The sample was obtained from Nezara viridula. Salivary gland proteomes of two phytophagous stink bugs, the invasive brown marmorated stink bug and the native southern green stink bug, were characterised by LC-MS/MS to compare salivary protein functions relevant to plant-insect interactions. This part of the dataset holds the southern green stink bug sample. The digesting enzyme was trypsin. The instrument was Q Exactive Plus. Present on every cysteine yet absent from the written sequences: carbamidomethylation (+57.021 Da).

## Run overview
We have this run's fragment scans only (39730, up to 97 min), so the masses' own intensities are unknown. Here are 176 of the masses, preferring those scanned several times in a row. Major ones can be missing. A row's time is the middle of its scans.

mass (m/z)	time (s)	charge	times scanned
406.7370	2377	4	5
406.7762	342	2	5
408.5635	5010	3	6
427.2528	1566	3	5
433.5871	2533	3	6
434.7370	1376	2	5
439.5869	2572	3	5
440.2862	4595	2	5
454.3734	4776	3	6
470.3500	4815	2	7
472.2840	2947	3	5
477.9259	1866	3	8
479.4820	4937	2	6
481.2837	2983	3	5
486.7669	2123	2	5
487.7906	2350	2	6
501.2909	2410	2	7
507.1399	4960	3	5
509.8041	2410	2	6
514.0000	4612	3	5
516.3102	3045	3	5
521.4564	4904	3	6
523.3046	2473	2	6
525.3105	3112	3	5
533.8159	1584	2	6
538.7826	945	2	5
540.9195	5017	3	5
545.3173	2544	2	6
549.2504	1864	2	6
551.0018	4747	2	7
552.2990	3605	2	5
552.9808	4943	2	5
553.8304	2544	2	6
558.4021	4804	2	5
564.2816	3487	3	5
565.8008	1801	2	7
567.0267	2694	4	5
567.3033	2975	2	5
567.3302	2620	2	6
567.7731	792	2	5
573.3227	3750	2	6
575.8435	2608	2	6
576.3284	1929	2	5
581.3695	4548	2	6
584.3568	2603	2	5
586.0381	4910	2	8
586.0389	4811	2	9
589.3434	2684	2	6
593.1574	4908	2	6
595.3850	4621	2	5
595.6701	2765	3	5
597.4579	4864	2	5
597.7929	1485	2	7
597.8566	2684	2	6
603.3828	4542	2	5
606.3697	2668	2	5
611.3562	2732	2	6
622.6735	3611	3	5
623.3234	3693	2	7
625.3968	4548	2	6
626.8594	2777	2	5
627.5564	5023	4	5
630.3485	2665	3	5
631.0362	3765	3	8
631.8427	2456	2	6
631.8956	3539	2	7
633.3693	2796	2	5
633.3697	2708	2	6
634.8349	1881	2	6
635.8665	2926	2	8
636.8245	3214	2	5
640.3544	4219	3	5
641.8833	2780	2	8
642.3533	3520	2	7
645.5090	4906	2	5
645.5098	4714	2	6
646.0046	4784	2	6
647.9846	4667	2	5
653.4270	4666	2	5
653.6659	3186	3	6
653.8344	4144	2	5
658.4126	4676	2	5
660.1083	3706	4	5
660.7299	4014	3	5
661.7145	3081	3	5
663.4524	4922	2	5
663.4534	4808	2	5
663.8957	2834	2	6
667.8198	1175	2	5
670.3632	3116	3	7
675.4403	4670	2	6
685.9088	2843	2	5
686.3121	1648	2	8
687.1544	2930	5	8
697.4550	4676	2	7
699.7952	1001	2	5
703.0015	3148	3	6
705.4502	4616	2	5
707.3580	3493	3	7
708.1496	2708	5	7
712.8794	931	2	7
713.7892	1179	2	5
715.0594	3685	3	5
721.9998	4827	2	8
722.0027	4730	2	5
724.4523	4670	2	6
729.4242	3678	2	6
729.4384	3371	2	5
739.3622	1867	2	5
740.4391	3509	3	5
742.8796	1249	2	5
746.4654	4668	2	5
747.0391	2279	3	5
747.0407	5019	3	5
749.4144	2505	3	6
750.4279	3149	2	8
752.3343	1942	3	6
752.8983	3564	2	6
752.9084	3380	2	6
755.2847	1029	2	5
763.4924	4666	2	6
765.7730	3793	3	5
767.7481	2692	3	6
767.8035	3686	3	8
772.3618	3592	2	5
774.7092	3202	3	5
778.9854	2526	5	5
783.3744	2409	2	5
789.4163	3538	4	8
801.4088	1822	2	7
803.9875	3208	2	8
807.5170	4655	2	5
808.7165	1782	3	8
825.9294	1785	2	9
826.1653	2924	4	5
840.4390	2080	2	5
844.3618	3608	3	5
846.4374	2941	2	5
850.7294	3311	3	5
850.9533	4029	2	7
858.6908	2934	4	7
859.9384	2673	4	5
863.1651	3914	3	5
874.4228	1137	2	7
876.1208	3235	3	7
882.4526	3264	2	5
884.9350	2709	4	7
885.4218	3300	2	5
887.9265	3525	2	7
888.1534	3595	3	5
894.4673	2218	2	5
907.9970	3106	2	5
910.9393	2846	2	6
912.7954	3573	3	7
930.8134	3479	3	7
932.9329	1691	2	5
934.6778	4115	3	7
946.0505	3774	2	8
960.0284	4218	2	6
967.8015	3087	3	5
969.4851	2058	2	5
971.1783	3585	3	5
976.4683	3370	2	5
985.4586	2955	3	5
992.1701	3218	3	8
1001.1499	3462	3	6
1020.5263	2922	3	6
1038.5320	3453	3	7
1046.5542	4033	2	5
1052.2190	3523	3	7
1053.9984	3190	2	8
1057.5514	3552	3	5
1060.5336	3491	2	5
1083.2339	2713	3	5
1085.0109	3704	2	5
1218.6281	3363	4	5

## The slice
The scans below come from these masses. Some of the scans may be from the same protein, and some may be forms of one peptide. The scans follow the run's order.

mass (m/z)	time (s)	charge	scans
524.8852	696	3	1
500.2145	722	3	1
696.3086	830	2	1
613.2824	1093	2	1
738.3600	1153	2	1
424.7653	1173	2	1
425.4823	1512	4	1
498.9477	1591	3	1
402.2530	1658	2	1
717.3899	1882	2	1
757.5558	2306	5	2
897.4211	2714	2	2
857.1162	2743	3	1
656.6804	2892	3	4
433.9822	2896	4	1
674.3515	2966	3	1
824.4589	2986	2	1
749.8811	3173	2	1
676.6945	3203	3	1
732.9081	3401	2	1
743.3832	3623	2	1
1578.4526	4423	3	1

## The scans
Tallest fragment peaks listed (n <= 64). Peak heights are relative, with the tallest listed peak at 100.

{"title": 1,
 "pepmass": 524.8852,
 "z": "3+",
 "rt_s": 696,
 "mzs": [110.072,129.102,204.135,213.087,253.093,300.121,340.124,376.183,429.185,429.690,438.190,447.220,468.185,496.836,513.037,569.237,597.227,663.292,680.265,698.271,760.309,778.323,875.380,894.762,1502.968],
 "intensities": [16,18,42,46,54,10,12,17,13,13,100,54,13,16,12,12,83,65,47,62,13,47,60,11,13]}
Best candidate: DHSAGETPDSEAGDGK (confident)
Protein: DZF domain-containing protein (NEZAVI_LOCUS14998, A0A9P0HT64)
Fragment assignments:
110.07 → imm(H)
129.10 → y1-H2O
204.14 → y2
213.09 → int PD
253.09 → b2
300.12 → int PDS
340.12 → b3
376.18 → y4
429.19 → y9-H2O++
429.69 → y9-H2O++ isotope
438.19 → y9++
447.22 → y5
468.19 → b5
597.23 → b6
663.29 → y7
680.27 → b7-H2O
698.27 → b7
760.31 → y8-H2O
778.32 → y8
875.38 → y9

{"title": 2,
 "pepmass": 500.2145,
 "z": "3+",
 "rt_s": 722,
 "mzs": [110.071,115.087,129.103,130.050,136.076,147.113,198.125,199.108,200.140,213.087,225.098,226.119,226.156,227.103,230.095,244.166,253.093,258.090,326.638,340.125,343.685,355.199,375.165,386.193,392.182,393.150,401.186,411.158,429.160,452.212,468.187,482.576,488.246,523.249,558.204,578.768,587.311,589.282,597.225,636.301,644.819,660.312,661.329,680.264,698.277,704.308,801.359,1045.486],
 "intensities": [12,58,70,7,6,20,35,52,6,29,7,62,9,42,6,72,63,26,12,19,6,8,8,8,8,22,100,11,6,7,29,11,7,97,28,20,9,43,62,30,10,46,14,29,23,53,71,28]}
Best candidate: DHSAGETPDSEEPK (confident)
Protein: a variant or close relative of DZF domain-containing protein (NEZAVI_LOCUS14998, A0A9P0HT64)
Fragment assignments:
110.07 → imm(H)
129.10 → y1-H2O
147.11 → y1
199.11 → int TP
213.09 → int PD
225.10 → a2
226.16 → y2-H2O
227.10 → int EP
244.17 → y2
253.09 → b2
340.13 → b3
355.20 → y3-H2O
392.18 → y7-H2O++
393.15 → b4-H2O
401.19 → y7++
411.16 → b4
429.16 → int PDSE
468.19 → b5
558.20 → int PDSEE
589.28 → y5
597.23 → b6
680.26 → b7-H2O
698.28 → b7
704.31 → y6
801.36 → y7

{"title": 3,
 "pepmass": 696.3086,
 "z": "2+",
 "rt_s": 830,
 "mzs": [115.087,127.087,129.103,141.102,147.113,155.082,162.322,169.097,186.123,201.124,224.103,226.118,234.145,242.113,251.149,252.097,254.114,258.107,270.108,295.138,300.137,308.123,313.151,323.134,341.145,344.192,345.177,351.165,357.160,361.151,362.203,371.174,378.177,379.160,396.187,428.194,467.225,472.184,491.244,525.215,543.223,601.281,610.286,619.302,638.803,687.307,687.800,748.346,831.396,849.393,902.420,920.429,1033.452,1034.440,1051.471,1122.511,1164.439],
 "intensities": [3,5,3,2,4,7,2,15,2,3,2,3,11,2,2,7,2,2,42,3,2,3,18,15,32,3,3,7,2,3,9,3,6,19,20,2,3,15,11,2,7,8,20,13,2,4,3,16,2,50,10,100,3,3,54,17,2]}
Best candidate: DGPAMATEQEQSK (confident)
Protein: DZF domain-containing protein (NEZAVI_LOCUS14998, A0A9P0HT64)
Fragment assignments:
127.09 → int GP-CO
129.10 → y1-H2O
141.10 → int PA-CO
147.11 → y1
155.08 → int GP
169.10 → int PA
226.12 → int GPA
234.15 → y2
242.11 → a3
252.10 → b3-H2O
258.11 → int EQ
270.11 → b3
300.14 → int PAM
313.15 → a4
323.13 → b4-H2O
341.15 → b4
344.19 → y3-H2O
345.18 → y3-NH3
357.16 → int GPAM
362.20 → y3
371.17 → int PAMA
472.18 → b5
491.24 → y4
525.22 → b6-H2O
543.22 → b6
601.28 → y11-H2O++
610.29 → y11++
619.30 → y5
687.31 → precursor-H2O++
687.80 → precursor-NH3++
748.35 → y6
849.39 → y7
902.42 → y8-H2O
920.43 → y8
1033.45 → y9-H2O
1034.44 → y9-NH3
1051.47 → y9
1122.51 → y10

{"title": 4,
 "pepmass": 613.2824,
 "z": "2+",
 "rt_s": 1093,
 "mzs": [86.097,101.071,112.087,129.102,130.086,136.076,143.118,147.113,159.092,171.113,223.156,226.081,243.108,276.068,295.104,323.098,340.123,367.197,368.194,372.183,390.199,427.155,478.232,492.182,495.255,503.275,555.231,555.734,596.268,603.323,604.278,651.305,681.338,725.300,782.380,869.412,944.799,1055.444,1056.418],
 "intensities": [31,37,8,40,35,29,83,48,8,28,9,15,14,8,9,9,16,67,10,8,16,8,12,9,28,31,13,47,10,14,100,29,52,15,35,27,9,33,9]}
Best candidate: QNNSTWQGYK (confident)
Protein: DZF domain-containing protein (NEZAVI_LOCUS14998, A0A9P0HT64)
Fragment assignments:
101.07 → a1
129.10 → y1-H2O
130.09 → y1-NH3
136.08 → imm(Y)
147.11 → y1
159.09 → imm(W)
226.08 → b2-NH3
243.11 → b2
340.12 → b3-NH3
367.20 → y3
427.16 → b4-NH3
478.23 → y4-NH3
495.26 → y4
604.28 → precursor-H2O++
681.34 → y5
782.38 → y6
869.41 → y7

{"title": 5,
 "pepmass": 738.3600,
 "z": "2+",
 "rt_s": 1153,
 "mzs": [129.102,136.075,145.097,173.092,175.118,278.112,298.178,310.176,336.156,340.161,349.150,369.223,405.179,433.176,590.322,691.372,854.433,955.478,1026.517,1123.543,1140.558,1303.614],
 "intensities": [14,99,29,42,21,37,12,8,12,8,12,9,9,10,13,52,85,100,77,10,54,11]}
Best candidate: TAYNATYTTQSVR (confident)
Protein: DZF domain-containing protein (NEZAVI_LOCUS14998, A0A9P0HT64)
Fragment assignments:
136.08 → imm(Y)
145.10 → a2
173.09 → b2
175.12 → y1
278.11 → int YN
336.16 → b3
349.15 → int AYN
590.32 → y5
691.37 → y6
854.43 → y7
955.48 → y8
1026.52 → y9
1123.54 → y10-NH3
1140.56 → y10
1303.61 → y11

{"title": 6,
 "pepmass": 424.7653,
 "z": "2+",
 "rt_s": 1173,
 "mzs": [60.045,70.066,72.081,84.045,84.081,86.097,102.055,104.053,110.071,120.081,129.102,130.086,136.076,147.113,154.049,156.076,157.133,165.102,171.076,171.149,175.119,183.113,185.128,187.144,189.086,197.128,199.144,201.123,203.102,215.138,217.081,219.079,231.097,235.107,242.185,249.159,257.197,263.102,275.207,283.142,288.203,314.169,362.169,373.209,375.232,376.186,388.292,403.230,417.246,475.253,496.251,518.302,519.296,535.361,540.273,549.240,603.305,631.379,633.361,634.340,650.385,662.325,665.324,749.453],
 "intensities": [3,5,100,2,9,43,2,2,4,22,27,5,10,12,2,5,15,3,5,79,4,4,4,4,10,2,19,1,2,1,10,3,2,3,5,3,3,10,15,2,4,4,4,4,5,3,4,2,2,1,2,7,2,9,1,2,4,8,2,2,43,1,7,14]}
Best candidate: LAEFLKK (likely)
Protein: Uncharacterized protein (NEZAVI_LOCUS4919, A0A9P0EFW8), if the peptide is right
Fragment assignments:
84.05 → imm(E-H2O)
84.08 → imm(K-NH3)
86.10 → imm(L/I)
102.06 → imm(E)
120.08 → imm(F)
129.10 → y1-H2O
130.09 → y1-NH3
147.11 → y1
157.13 → a2
185.13 → b2
257.20 → y2-H2O
275.21 → y2
314.17 → b3
388.29 → y3
535.36 → y4

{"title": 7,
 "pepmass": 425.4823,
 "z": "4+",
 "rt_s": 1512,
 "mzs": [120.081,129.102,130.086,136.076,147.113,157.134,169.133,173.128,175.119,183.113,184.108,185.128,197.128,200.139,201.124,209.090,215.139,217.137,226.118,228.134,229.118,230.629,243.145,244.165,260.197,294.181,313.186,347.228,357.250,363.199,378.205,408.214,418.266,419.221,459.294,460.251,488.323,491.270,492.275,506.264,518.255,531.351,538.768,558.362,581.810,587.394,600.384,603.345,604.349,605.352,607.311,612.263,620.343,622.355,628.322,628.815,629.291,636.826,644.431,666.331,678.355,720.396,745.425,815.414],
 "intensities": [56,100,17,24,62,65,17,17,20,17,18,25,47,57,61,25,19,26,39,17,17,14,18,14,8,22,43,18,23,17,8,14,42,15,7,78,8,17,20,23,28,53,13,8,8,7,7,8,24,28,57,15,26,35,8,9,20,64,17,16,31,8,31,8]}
Best candidate: no reliable match
Seems to contain ions of: KEENQLIASLK, charge 3, m/z 424.91; its peaks: y1 147.11, y2 260.20, y3 347.23, y4 418.27, y5 531.35, b5 629.29, y6 644.43

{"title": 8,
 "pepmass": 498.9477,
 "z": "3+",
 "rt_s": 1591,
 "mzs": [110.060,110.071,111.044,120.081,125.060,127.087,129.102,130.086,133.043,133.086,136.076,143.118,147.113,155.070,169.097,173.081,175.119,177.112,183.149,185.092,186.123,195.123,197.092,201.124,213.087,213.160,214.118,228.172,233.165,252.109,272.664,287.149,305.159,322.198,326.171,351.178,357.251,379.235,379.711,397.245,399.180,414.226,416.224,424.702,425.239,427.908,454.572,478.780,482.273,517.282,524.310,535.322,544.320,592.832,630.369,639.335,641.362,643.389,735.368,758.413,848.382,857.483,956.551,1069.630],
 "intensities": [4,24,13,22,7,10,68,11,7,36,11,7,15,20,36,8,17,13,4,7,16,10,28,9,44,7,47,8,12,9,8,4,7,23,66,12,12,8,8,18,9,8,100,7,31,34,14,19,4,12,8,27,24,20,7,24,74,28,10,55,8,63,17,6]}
Best candidate: VNPDLVVDVKPSGR (confident)
Protein: DZF domain-containing protein (NEZAVI_LOCUS14998, A0A9P0HT64)
Fragment assignments:
175.12 → y1
185.09 → int PS
186.12 → a2
197.09 → b2-NH3
213.09 → int PD
213.16 → int LV
214.12 → b2
228.17 → int VK
272.66 → y5++
322.20 → y6++
326.17 → int PDL
379.71 → y7++
416.22 → y4
425.24 → int PDLV
427.91 → y12+++
478.78 → y9++
524.31 → int PDLVV
535.32 → y10++
544.32 → y5
592.83 → y11++
639.34 → int PDLVVD
641.36 → y12++
643.39 → y6
758.41 → y7
857.48 → y8
956.55 → y9
1069.63 → y10

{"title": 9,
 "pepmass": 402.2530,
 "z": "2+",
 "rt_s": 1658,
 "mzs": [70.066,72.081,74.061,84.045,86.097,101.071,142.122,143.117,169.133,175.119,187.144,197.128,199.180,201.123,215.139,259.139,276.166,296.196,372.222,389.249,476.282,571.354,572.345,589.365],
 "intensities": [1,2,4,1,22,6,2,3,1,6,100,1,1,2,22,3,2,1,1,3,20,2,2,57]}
Best candidate: TIISKNK (confident)
Protein: Uncharacterized protein (NEZAVI_LOCUS4919, A0A9P0EFW8)
Fragment assignments:
74.06 → a1
86.10 → imm(L/I)
187.14 → a2
197.13 → b2-H2O
201.12 → int IS
215.14 → b2
372.22 → y3-NH3
389.25 → y3
476.28 → y4
571.35 → y5-H2O
572.35 → y5-NH3
589.37 → y5

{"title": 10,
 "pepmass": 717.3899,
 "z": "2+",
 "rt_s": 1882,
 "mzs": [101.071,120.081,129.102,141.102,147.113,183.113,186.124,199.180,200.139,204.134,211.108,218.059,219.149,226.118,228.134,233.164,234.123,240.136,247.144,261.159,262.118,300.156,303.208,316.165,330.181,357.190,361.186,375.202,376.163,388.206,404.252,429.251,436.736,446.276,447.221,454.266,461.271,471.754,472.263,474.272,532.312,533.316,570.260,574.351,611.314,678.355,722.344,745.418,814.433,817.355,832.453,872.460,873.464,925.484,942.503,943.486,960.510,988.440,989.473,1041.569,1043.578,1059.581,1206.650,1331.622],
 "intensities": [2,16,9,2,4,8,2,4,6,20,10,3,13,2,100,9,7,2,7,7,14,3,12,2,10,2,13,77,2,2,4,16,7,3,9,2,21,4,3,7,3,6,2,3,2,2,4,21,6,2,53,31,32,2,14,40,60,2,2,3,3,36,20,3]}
Best candidate: INFVQSGNLGTVGK (confident)
Protein: DZF domain-containing protein (NEZAVI_LOCUS14998, A0A9P0HT64)
Fragment assignments:
101.07 → imm(Q)
120.08 → imm(F)
129.10 → y1-H2O
147.11 → y1
186.12 → y2-H2O
200.14 → a2
204.13 → y2
211.11 → b2-NH3
219.15 → int FV-CO
228.13 → b2
234.12 → int NF-CO
247.14 → int FV
262.12 → int NF
357.19 → b3-H2O
361.19 → int NFV
375.20 → b3
404.25 → y4
446.28 → a4
461.27 → y5
471.75 → y10-H2O++
474.27 → b4
574.35 → y6
745.42 → y8
814.43 → y9-H2O
832.45 → y9
942.50 → y10-H2O
943.49 → y10-NH3
960.51 → y10
1041.57 → y11-H2O
1059.58 → y11
1206.65 → y12

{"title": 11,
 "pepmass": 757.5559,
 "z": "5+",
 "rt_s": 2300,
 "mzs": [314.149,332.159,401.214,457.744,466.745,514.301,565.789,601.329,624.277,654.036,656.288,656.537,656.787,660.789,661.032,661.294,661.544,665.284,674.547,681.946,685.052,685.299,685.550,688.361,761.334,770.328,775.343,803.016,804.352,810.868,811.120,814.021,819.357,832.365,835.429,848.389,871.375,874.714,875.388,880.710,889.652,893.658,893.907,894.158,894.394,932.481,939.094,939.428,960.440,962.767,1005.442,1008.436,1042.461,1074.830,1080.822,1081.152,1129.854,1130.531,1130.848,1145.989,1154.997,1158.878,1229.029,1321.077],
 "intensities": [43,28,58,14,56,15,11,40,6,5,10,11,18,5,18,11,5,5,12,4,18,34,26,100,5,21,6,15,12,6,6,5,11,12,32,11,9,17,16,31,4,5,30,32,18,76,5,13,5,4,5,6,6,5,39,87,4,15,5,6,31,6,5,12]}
Best candidate: no confident match

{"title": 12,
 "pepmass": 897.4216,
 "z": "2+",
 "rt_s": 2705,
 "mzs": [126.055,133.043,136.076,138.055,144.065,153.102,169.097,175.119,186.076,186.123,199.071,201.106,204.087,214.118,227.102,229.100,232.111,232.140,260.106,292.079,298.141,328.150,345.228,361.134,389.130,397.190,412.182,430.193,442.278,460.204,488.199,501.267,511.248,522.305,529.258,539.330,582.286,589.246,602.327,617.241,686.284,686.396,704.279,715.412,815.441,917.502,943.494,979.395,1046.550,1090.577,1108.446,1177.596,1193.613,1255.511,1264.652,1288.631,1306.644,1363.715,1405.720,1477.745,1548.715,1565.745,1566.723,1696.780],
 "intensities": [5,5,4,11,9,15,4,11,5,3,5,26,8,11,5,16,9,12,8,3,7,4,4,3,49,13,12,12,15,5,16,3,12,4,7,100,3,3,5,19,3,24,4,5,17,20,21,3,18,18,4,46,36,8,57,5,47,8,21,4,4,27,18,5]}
Best candidate: no peptide assigned
Seems to contain ions of: ESVNVAFETTLQEGLR, charge 2, m/z 896.96; its peaks: y1 175.12, y3 345.23, b4 430.19, b5 529.26, y5 602.33, y6 715.41, y8 917.50, y9 1046.55, y10 1193.61, y11 1264.65, y12 1363.72

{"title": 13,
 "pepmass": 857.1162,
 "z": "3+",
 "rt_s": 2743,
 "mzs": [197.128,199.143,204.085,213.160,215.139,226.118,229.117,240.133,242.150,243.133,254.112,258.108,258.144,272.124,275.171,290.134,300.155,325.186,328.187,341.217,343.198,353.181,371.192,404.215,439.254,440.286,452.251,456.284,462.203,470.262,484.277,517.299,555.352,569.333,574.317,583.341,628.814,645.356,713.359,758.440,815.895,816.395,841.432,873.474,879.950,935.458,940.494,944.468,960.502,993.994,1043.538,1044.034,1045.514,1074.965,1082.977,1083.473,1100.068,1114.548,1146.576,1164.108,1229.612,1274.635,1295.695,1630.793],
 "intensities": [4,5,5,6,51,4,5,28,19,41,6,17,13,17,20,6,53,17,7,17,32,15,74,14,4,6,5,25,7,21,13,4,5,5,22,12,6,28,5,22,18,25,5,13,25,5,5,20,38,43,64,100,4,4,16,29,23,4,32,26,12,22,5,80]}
Best candidate: LEGAIVVEKPCVQWSDIAGLEGAK (confident)
Protein: vesicle-fusing ATPase (NEZAVI_LOCUS1624, A0A9P0GY42)
Fragment assignments:
199.14 → int VV
213.16 → int IV
215.14 → a2
229.12 → int VE
242.15 → int GAI
243.13 → b2
258.11 → int EGA
258.14 → y3-NH3
275.17 → y3
300.16 → b3
328.19 → int VVE
341.22 → int GAIV
343.20 → a4
353.18 → b4-H2O
371.19 → b4
404.22 → y4
456.28 → a5
484.28 → b5
517.30 → y5
555.35 → a6
574.32 → y6
583.34 → b6
628.81 → y12-H2O++
645.36 → y7
758.44 → y8
815.90 → y15++
816.40 → y15++ isotope
873.47 → y9
879.95 → y16++
935.46 → y17-H2O++
944.47 → y17++
960.50 → y10
993.99 → y18++
1043.54 → y19++
1044.03 → y19++ isotope
1100.07 → y20++
1146.58 → y11
1164.11 → y22++
1274.64 → y12
1295.70 → b12
1630.79 → y15

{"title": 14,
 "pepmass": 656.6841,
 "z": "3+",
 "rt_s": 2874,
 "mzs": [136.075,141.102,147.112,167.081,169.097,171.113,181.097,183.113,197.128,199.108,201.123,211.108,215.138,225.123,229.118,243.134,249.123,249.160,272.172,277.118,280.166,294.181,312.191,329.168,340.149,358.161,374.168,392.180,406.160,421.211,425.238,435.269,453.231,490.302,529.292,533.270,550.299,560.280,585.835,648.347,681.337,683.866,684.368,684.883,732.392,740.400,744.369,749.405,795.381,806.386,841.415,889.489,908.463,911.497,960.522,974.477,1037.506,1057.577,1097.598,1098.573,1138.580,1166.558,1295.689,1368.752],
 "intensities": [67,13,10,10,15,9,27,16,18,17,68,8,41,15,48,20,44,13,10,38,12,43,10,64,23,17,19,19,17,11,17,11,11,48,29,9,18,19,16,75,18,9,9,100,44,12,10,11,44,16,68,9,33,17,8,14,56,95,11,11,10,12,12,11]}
Best candidate: ELDLEPTLPANFLRPDK (confident)
Protein: Putative rRNA methyltransferase (NEZAVI_LOCUS13725, A0A9P0HP89)
Fragment assignments:
147.11 → y1
215.14 → a2
225.12 → b2-H2O
243.13 → b2
294.18 → int PTL-H2O
312.19 → int PTL
340.15 → b3-H2O
358.16 → b3
453.23 → b4-H2O
529.29 → y9++
585.84 → y10++
684.88 → y12++
740.40 → y13-H2O++
749.41 → y13++
889.49 → y7
911.50 → y16-NH3++
960.52 → y8
1057.58 → y9
1368.75 → y12
Probable co-eluting peptide: FEELNMDLFR, charge 2, m/z 657.31; its peaks: b2 277.12, b3 406.16, y3 435.27, y4 550.30, y5 681.34, y6 795.38, y7 908.46, y8 1037.51

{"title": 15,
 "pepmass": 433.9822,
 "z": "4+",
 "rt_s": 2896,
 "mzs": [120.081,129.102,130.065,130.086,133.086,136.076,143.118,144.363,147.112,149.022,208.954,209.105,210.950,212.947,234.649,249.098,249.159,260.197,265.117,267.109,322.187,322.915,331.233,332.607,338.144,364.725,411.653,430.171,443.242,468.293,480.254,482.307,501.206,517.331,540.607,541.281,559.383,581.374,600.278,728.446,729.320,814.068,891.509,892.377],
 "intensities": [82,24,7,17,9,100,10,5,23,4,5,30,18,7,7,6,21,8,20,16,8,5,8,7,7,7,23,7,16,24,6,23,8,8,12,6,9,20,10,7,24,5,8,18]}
Best candidate: LYEHAVEYFLHAIK (confident)
Protein: vesicle-fusing ATPase (NEZAVI_LOCUS1624, A0A9P0GY42)
Fragment assignments:
120.08 → imm(F)
129.10 → y1-H2O
130.09 → y1-NH3
136.08 → imm(Y)
147.11 → y1
209.11 → int HA
234.65 → y4++
249.10 → int EH-H2O
249.16 → a2
260.20 → y2
267.11 → int EH
322.19 → int LHA
331.23 → y3
338.14 → int EHA
364.73 → y6++
430.17 → int YEH
443.24 → y11+++
468.29 → y4
501.21 → int YEHA
540.61 → y13+++
581.37 → y5
728.45 → y6
891.51 → y7

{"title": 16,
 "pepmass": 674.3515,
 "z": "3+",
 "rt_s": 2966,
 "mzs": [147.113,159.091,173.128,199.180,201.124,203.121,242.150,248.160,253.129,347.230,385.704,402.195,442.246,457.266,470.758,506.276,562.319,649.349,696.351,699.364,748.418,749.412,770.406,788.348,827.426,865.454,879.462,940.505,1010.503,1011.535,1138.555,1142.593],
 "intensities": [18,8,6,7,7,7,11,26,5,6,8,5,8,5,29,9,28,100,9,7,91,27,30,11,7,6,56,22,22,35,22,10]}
Best candidate: LSEQQLALGAMMVSSQVTK (confident)
Protein: Putative rRNA methyltransferase (NEZAVI_LOCUS13725, A0A9P0HP89)
Fragment assignments:
147.11 → y1
173.13 → a2
201.12 → b2
242.15 → int QL
248.16 → y2
347.23 → y3
402.20 → int VSSQ
562.32 → y5
649.35 → y6
699.36 → b6
748.42 → y7
770.41 → b7
879.46 → y8
940.51 → b9
1010.50 → y9
1011.54 → b10
1138.56 → y11
1142.59 → b11

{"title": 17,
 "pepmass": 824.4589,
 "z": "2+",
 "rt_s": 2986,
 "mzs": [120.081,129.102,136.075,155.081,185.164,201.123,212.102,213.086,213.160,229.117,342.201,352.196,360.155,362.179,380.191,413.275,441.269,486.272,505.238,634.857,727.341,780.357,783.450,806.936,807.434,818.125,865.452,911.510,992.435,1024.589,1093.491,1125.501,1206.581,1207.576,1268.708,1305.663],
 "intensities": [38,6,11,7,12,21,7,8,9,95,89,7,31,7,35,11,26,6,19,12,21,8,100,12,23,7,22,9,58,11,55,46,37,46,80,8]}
Best candidate: GPGPAPFLQPPPFGIR (likely)
Protein: DZF domain-containing protein (NEZAVI_LOCUS14998, A0A9P0HT64), if the peptide is right
Fragment assignments:
120.08 → imm(F)
155.08 → b2
212.10 → b3
352.20 → a5
362.18 → b5-H2O
380.19 → b5
486.27 → int PFLQ
634.86 → y11++
783.45 → y7
865.45 → b9
911.51 → y8
1024.59 → y9
1268.71 → y11

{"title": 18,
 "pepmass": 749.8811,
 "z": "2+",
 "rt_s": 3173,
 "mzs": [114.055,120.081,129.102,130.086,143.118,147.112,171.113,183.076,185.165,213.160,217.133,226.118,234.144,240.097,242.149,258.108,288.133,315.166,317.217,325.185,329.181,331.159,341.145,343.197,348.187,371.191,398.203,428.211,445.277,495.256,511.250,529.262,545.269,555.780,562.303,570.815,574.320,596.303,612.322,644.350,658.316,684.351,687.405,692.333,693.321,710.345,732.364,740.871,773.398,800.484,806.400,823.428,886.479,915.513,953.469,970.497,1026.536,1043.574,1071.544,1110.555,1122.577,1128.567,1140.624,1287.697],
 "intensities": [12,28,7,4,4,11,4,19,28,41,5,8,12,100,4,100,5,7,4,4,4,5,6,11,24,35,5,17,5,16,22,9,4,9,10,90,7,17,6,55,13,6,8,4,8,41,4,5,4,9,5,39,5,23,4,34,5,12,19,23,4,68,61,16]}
Best candidate: [Acetyl]-ASGLGTFINTFNSK (confident)
Protein: Bax inhibitor 1 (NEZAVI_LOCUS8712, A0A9P0HBH5)
Fragment assignments:
114.06 → b1
120.08 → imm(F)
129.10 → y1-H2O
130.09 → y1-NH3
143.12 → int GL-CO
147.11 → y1
171.11 → int GL
183.08 → b2-H2O
234.14 → y2
240.10 → b3-H2O
258.11 → b3
315.17 → int SGLG
329.18 → int INT
331.16 → y3-NH3
343.20 → a4
348.19 → y3
371.19 → b4
428.21 → b5
495.26 → y4
511.25 → b6-H2O
529.26 → b6
555.78 → y10-H2O++
596.30 → y5
612.32 → y11-H2O++
658.32 → b7-H2O
684.35 → y13-H2O++
692.33 → y6-H2O
693.32 → y6-NH3
710.35 → y6
740.87 → precursor-H2O++
806.40 → y7-NH3
823.43 → y7
953.47 → y8-NH3
970.50 → y8
1071.54 → y9
1110.56 → y10-H2O
1128.57 → y10
Probable co-eluting peptide: LVFPQDLLEQGLK, charge 2, m/z 750.43; its peaks: b2 213.16, y3 317.22, y4 445.28, y5 574.32, y6 687.41, y7 800.48, y8 915.51, y9 1043.57, y10 1140.62, y11 1287.70

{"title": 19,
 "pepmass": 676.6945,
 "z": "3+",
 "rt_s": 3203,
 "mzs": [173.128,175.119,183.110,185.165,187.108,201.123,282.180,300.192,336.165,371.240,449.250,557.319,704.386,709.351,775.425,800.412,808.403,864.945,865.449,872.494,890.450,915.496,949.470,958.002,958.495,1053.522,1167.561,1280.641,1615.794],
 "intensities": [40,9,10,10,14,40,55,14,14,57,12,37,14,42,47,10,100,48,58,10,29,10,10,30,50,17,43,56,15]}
Best candidate: ISVLPTHLNYDAFWPVR (confident)
Protein: Cleavage and polyadenylation specificity factor subunit 1 (NEZAVI_LOCUS105, A0A9P0DV75)
Fragment assignments:
173.13 → a2
175.12 → y1
183.11 → b2-H2O
187.11 → int SV
201.12 → b2
282.18 → b3-H2O
300.19 → b3
336.17 → int PTH
371.24 → y3
449.25 → int LPTH
557.32 → y4
704.39 → y5
709.35 → y11++
775.43 → y6
808.40 → y13++
864.95 → y14++
865.45 → y14++ isotope
890.45 → y7
958.00 → y16++
1053.52 → y8
1167.56 → y9
1280.64 → y10
1615.79 → y13

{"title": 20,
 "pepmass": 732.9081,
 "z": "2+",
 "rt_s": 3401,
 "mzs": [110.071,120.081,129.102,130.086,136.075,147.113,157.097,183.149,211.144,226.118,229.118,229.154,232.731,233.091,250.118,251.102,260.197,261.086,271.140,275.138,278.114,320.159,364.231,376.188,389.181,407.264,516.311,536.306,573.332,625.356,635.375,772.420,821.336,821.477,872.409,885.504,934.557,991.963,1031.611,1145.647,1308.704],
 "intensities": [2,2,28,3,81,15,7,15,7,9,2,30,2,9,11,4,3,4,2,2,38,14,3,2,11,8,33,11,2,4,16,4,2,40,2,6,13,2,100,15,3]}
Best candidate: GVYNPLSVVEFIK (confident)
Protein: Putative rRNA methyltransferase (NEZAVI_LOCUS13725, A0A9P0HP89)
Fragment assignments:
120.08 → imm(F)
129.10 → a2
130.09 → y1-NH3
136.08 → imm(Y)
147.11 → y1
157.10 → b2
183.15 → int PL-CO
211.14 → int PL
229.12 → int VE
250.12 → int YN-CO
260.20 → y2
278.11 → int YN
320.16 → b3
376.19 → int VEF
407.26 → y3
516.31 → y9++
536.31 → y4
573.33 → y10++
625.36 → int PLSVVE
635.38 → y5
821.48 → y7
934.56 → y8
1031.61 → y9
1145.65 → y10
1308.70 → y11

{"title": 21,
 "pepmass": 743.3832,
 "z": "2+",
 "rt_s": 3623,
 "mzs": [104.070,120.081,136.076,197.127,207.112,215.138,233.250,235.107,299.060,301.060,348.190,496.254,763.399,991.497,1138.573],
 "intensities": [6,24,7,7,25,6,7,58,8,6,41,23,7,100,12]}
Best candidate: SFLFPMFEIQAR (probable)
Protein: Flavin-containing monooxygenase (NEZAVI_LOCUS5528, A0A9P0EBN5)
Fragment assignments:
120.08 → imm(F)
207.11 → a2
235.11 → b2
348.19 → b3
496.25 → y8++
763.40 → y6
991.50 → y8
1138.57 → y9

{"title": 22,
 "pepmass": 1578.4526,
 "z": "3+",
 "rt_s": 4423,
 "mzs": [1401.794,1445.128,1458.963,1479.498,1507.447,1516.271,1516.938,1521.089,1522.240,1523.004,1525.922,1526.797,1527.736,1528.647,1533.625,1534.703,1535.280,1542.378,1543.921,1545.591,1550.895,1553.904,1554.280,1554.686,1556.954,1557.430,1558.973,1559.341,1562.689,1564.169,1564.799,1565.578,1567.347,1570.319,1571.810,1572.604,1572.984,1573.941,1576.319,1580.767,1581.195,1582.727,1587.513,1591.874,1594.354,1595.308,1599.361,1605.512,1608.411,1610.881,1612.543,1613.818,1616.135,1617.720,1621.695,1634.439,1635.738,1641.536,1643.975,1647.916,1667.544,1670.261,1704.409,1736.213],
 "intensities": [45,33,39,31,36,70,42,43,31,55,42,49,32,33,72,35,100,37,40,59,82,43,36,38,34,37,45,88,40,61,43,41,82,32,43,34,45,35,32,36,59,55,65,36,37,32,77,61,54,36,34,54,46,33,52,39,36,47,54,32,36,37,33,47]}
Best candidate: none found

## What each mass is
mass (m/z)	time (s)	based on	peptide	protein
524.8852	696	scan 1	DHSAGETPDSEAGDGK	DZF domain-containing protein (A0A9P0HT64)
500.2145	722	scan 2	DHSAGETPDSEEPK	a variant or close relative of DZF domain-containing protein (A0A9P0HT64)
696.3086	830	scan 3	DGPAMATEQEQSK	DZF domain-containing protein (A0A9P0HT64)
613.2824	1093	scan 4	QNNSTWQGYK	DZF domain-containing protein (A0A9P0HT64)
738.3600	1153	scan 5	TAYNATYTTQSVR	DZF domain-containing protein (A0A9P0HT64)
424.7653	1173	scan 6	LAEFLKK (uncertain)	Uncharacterized protein (A0A9P0EFW8), if the peptide is right
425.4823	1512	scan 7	unknown	-
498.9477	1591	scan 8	VNPDLVVDVKPSGR	DZF domain-containing protein (A0A9P0HT64)
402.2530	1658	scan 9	TIISKNK	Uncharacterized protein (A0A9P0EFW8)
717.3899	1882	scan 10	INFVQSGNLGTVGK	DZF domain-containing protein (A0A9P0HT64)
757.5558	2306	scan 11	unknown	-
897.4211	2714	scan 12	unknown	-
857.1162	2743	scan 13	LEGAIVVEKPCVQWSDIAGLEGAK	vesicle-fusing ATPase (A0A9P0GY42)
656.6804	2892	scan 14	ELDLEPTLPANFLRPDK	Putative rRNA methyltransferase (A0A9P0HP89)
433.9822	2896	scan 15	LYEHAVEYFLHAIK	vesicle-fusing ATPase (A0A9P0GY42)
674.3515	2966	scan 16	LSEQQLALGAMMVSSQVTK	Putative rRNA methyltransferase (A0A9P0HP89)
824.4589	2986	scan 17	GPGPAPFLQPPPFGIR (uncertain)	DZF domain-containing protein (A0A9P0HT64), if the peptide is right
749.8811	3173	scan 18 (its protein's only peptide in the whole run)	[Acetyl]-ASGLGTFINTFNSK	Bax inhibitor 1 (A0A9P0HBH5) (rests on one peptide)
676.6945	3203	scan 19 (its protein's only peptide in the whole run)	ISVLPTHLNYDAFWPVR	Cleavage and polyadenylation specificity factor subunit 1 (A0A9P0DV75) (rests on one peptide)
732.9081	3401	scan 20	GVYNPLSVVEFIK	Putative rRNA methyltransferase (A0A9P0HP89)
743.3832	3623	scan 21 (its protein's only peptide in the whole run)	SFLFPMFEIQAR	Flavin-containing monooxygenase (A0A9P0EBN5) (rests on one peptide)
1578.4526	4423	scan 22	unknown	-

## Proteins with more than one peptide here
- Scans 1, 2, 3, 4, 5, 8 and 10: 7 peptides of DZF domain-containing protein (NEZAVI_LOCUS14998, A0A9P0HT64) or of its close relatives. Scan 17 may belong here too.
- Scans 13 and 15: 2 peptides of vesicle-fusing ATPase (NEZAVI_LOCUS1624, A0A9P0GY42). These scans cover residues 32-45 and 116-139 of its 440 residues.
- Scans 14, 16 and 20: 3 peptides of Putative rRNA methyltransferase (NEZAVI_LOCUS13725, A0A9P0HP89). These scans cover residues 219-235, 249-261 and 677-695 of its 861 residues.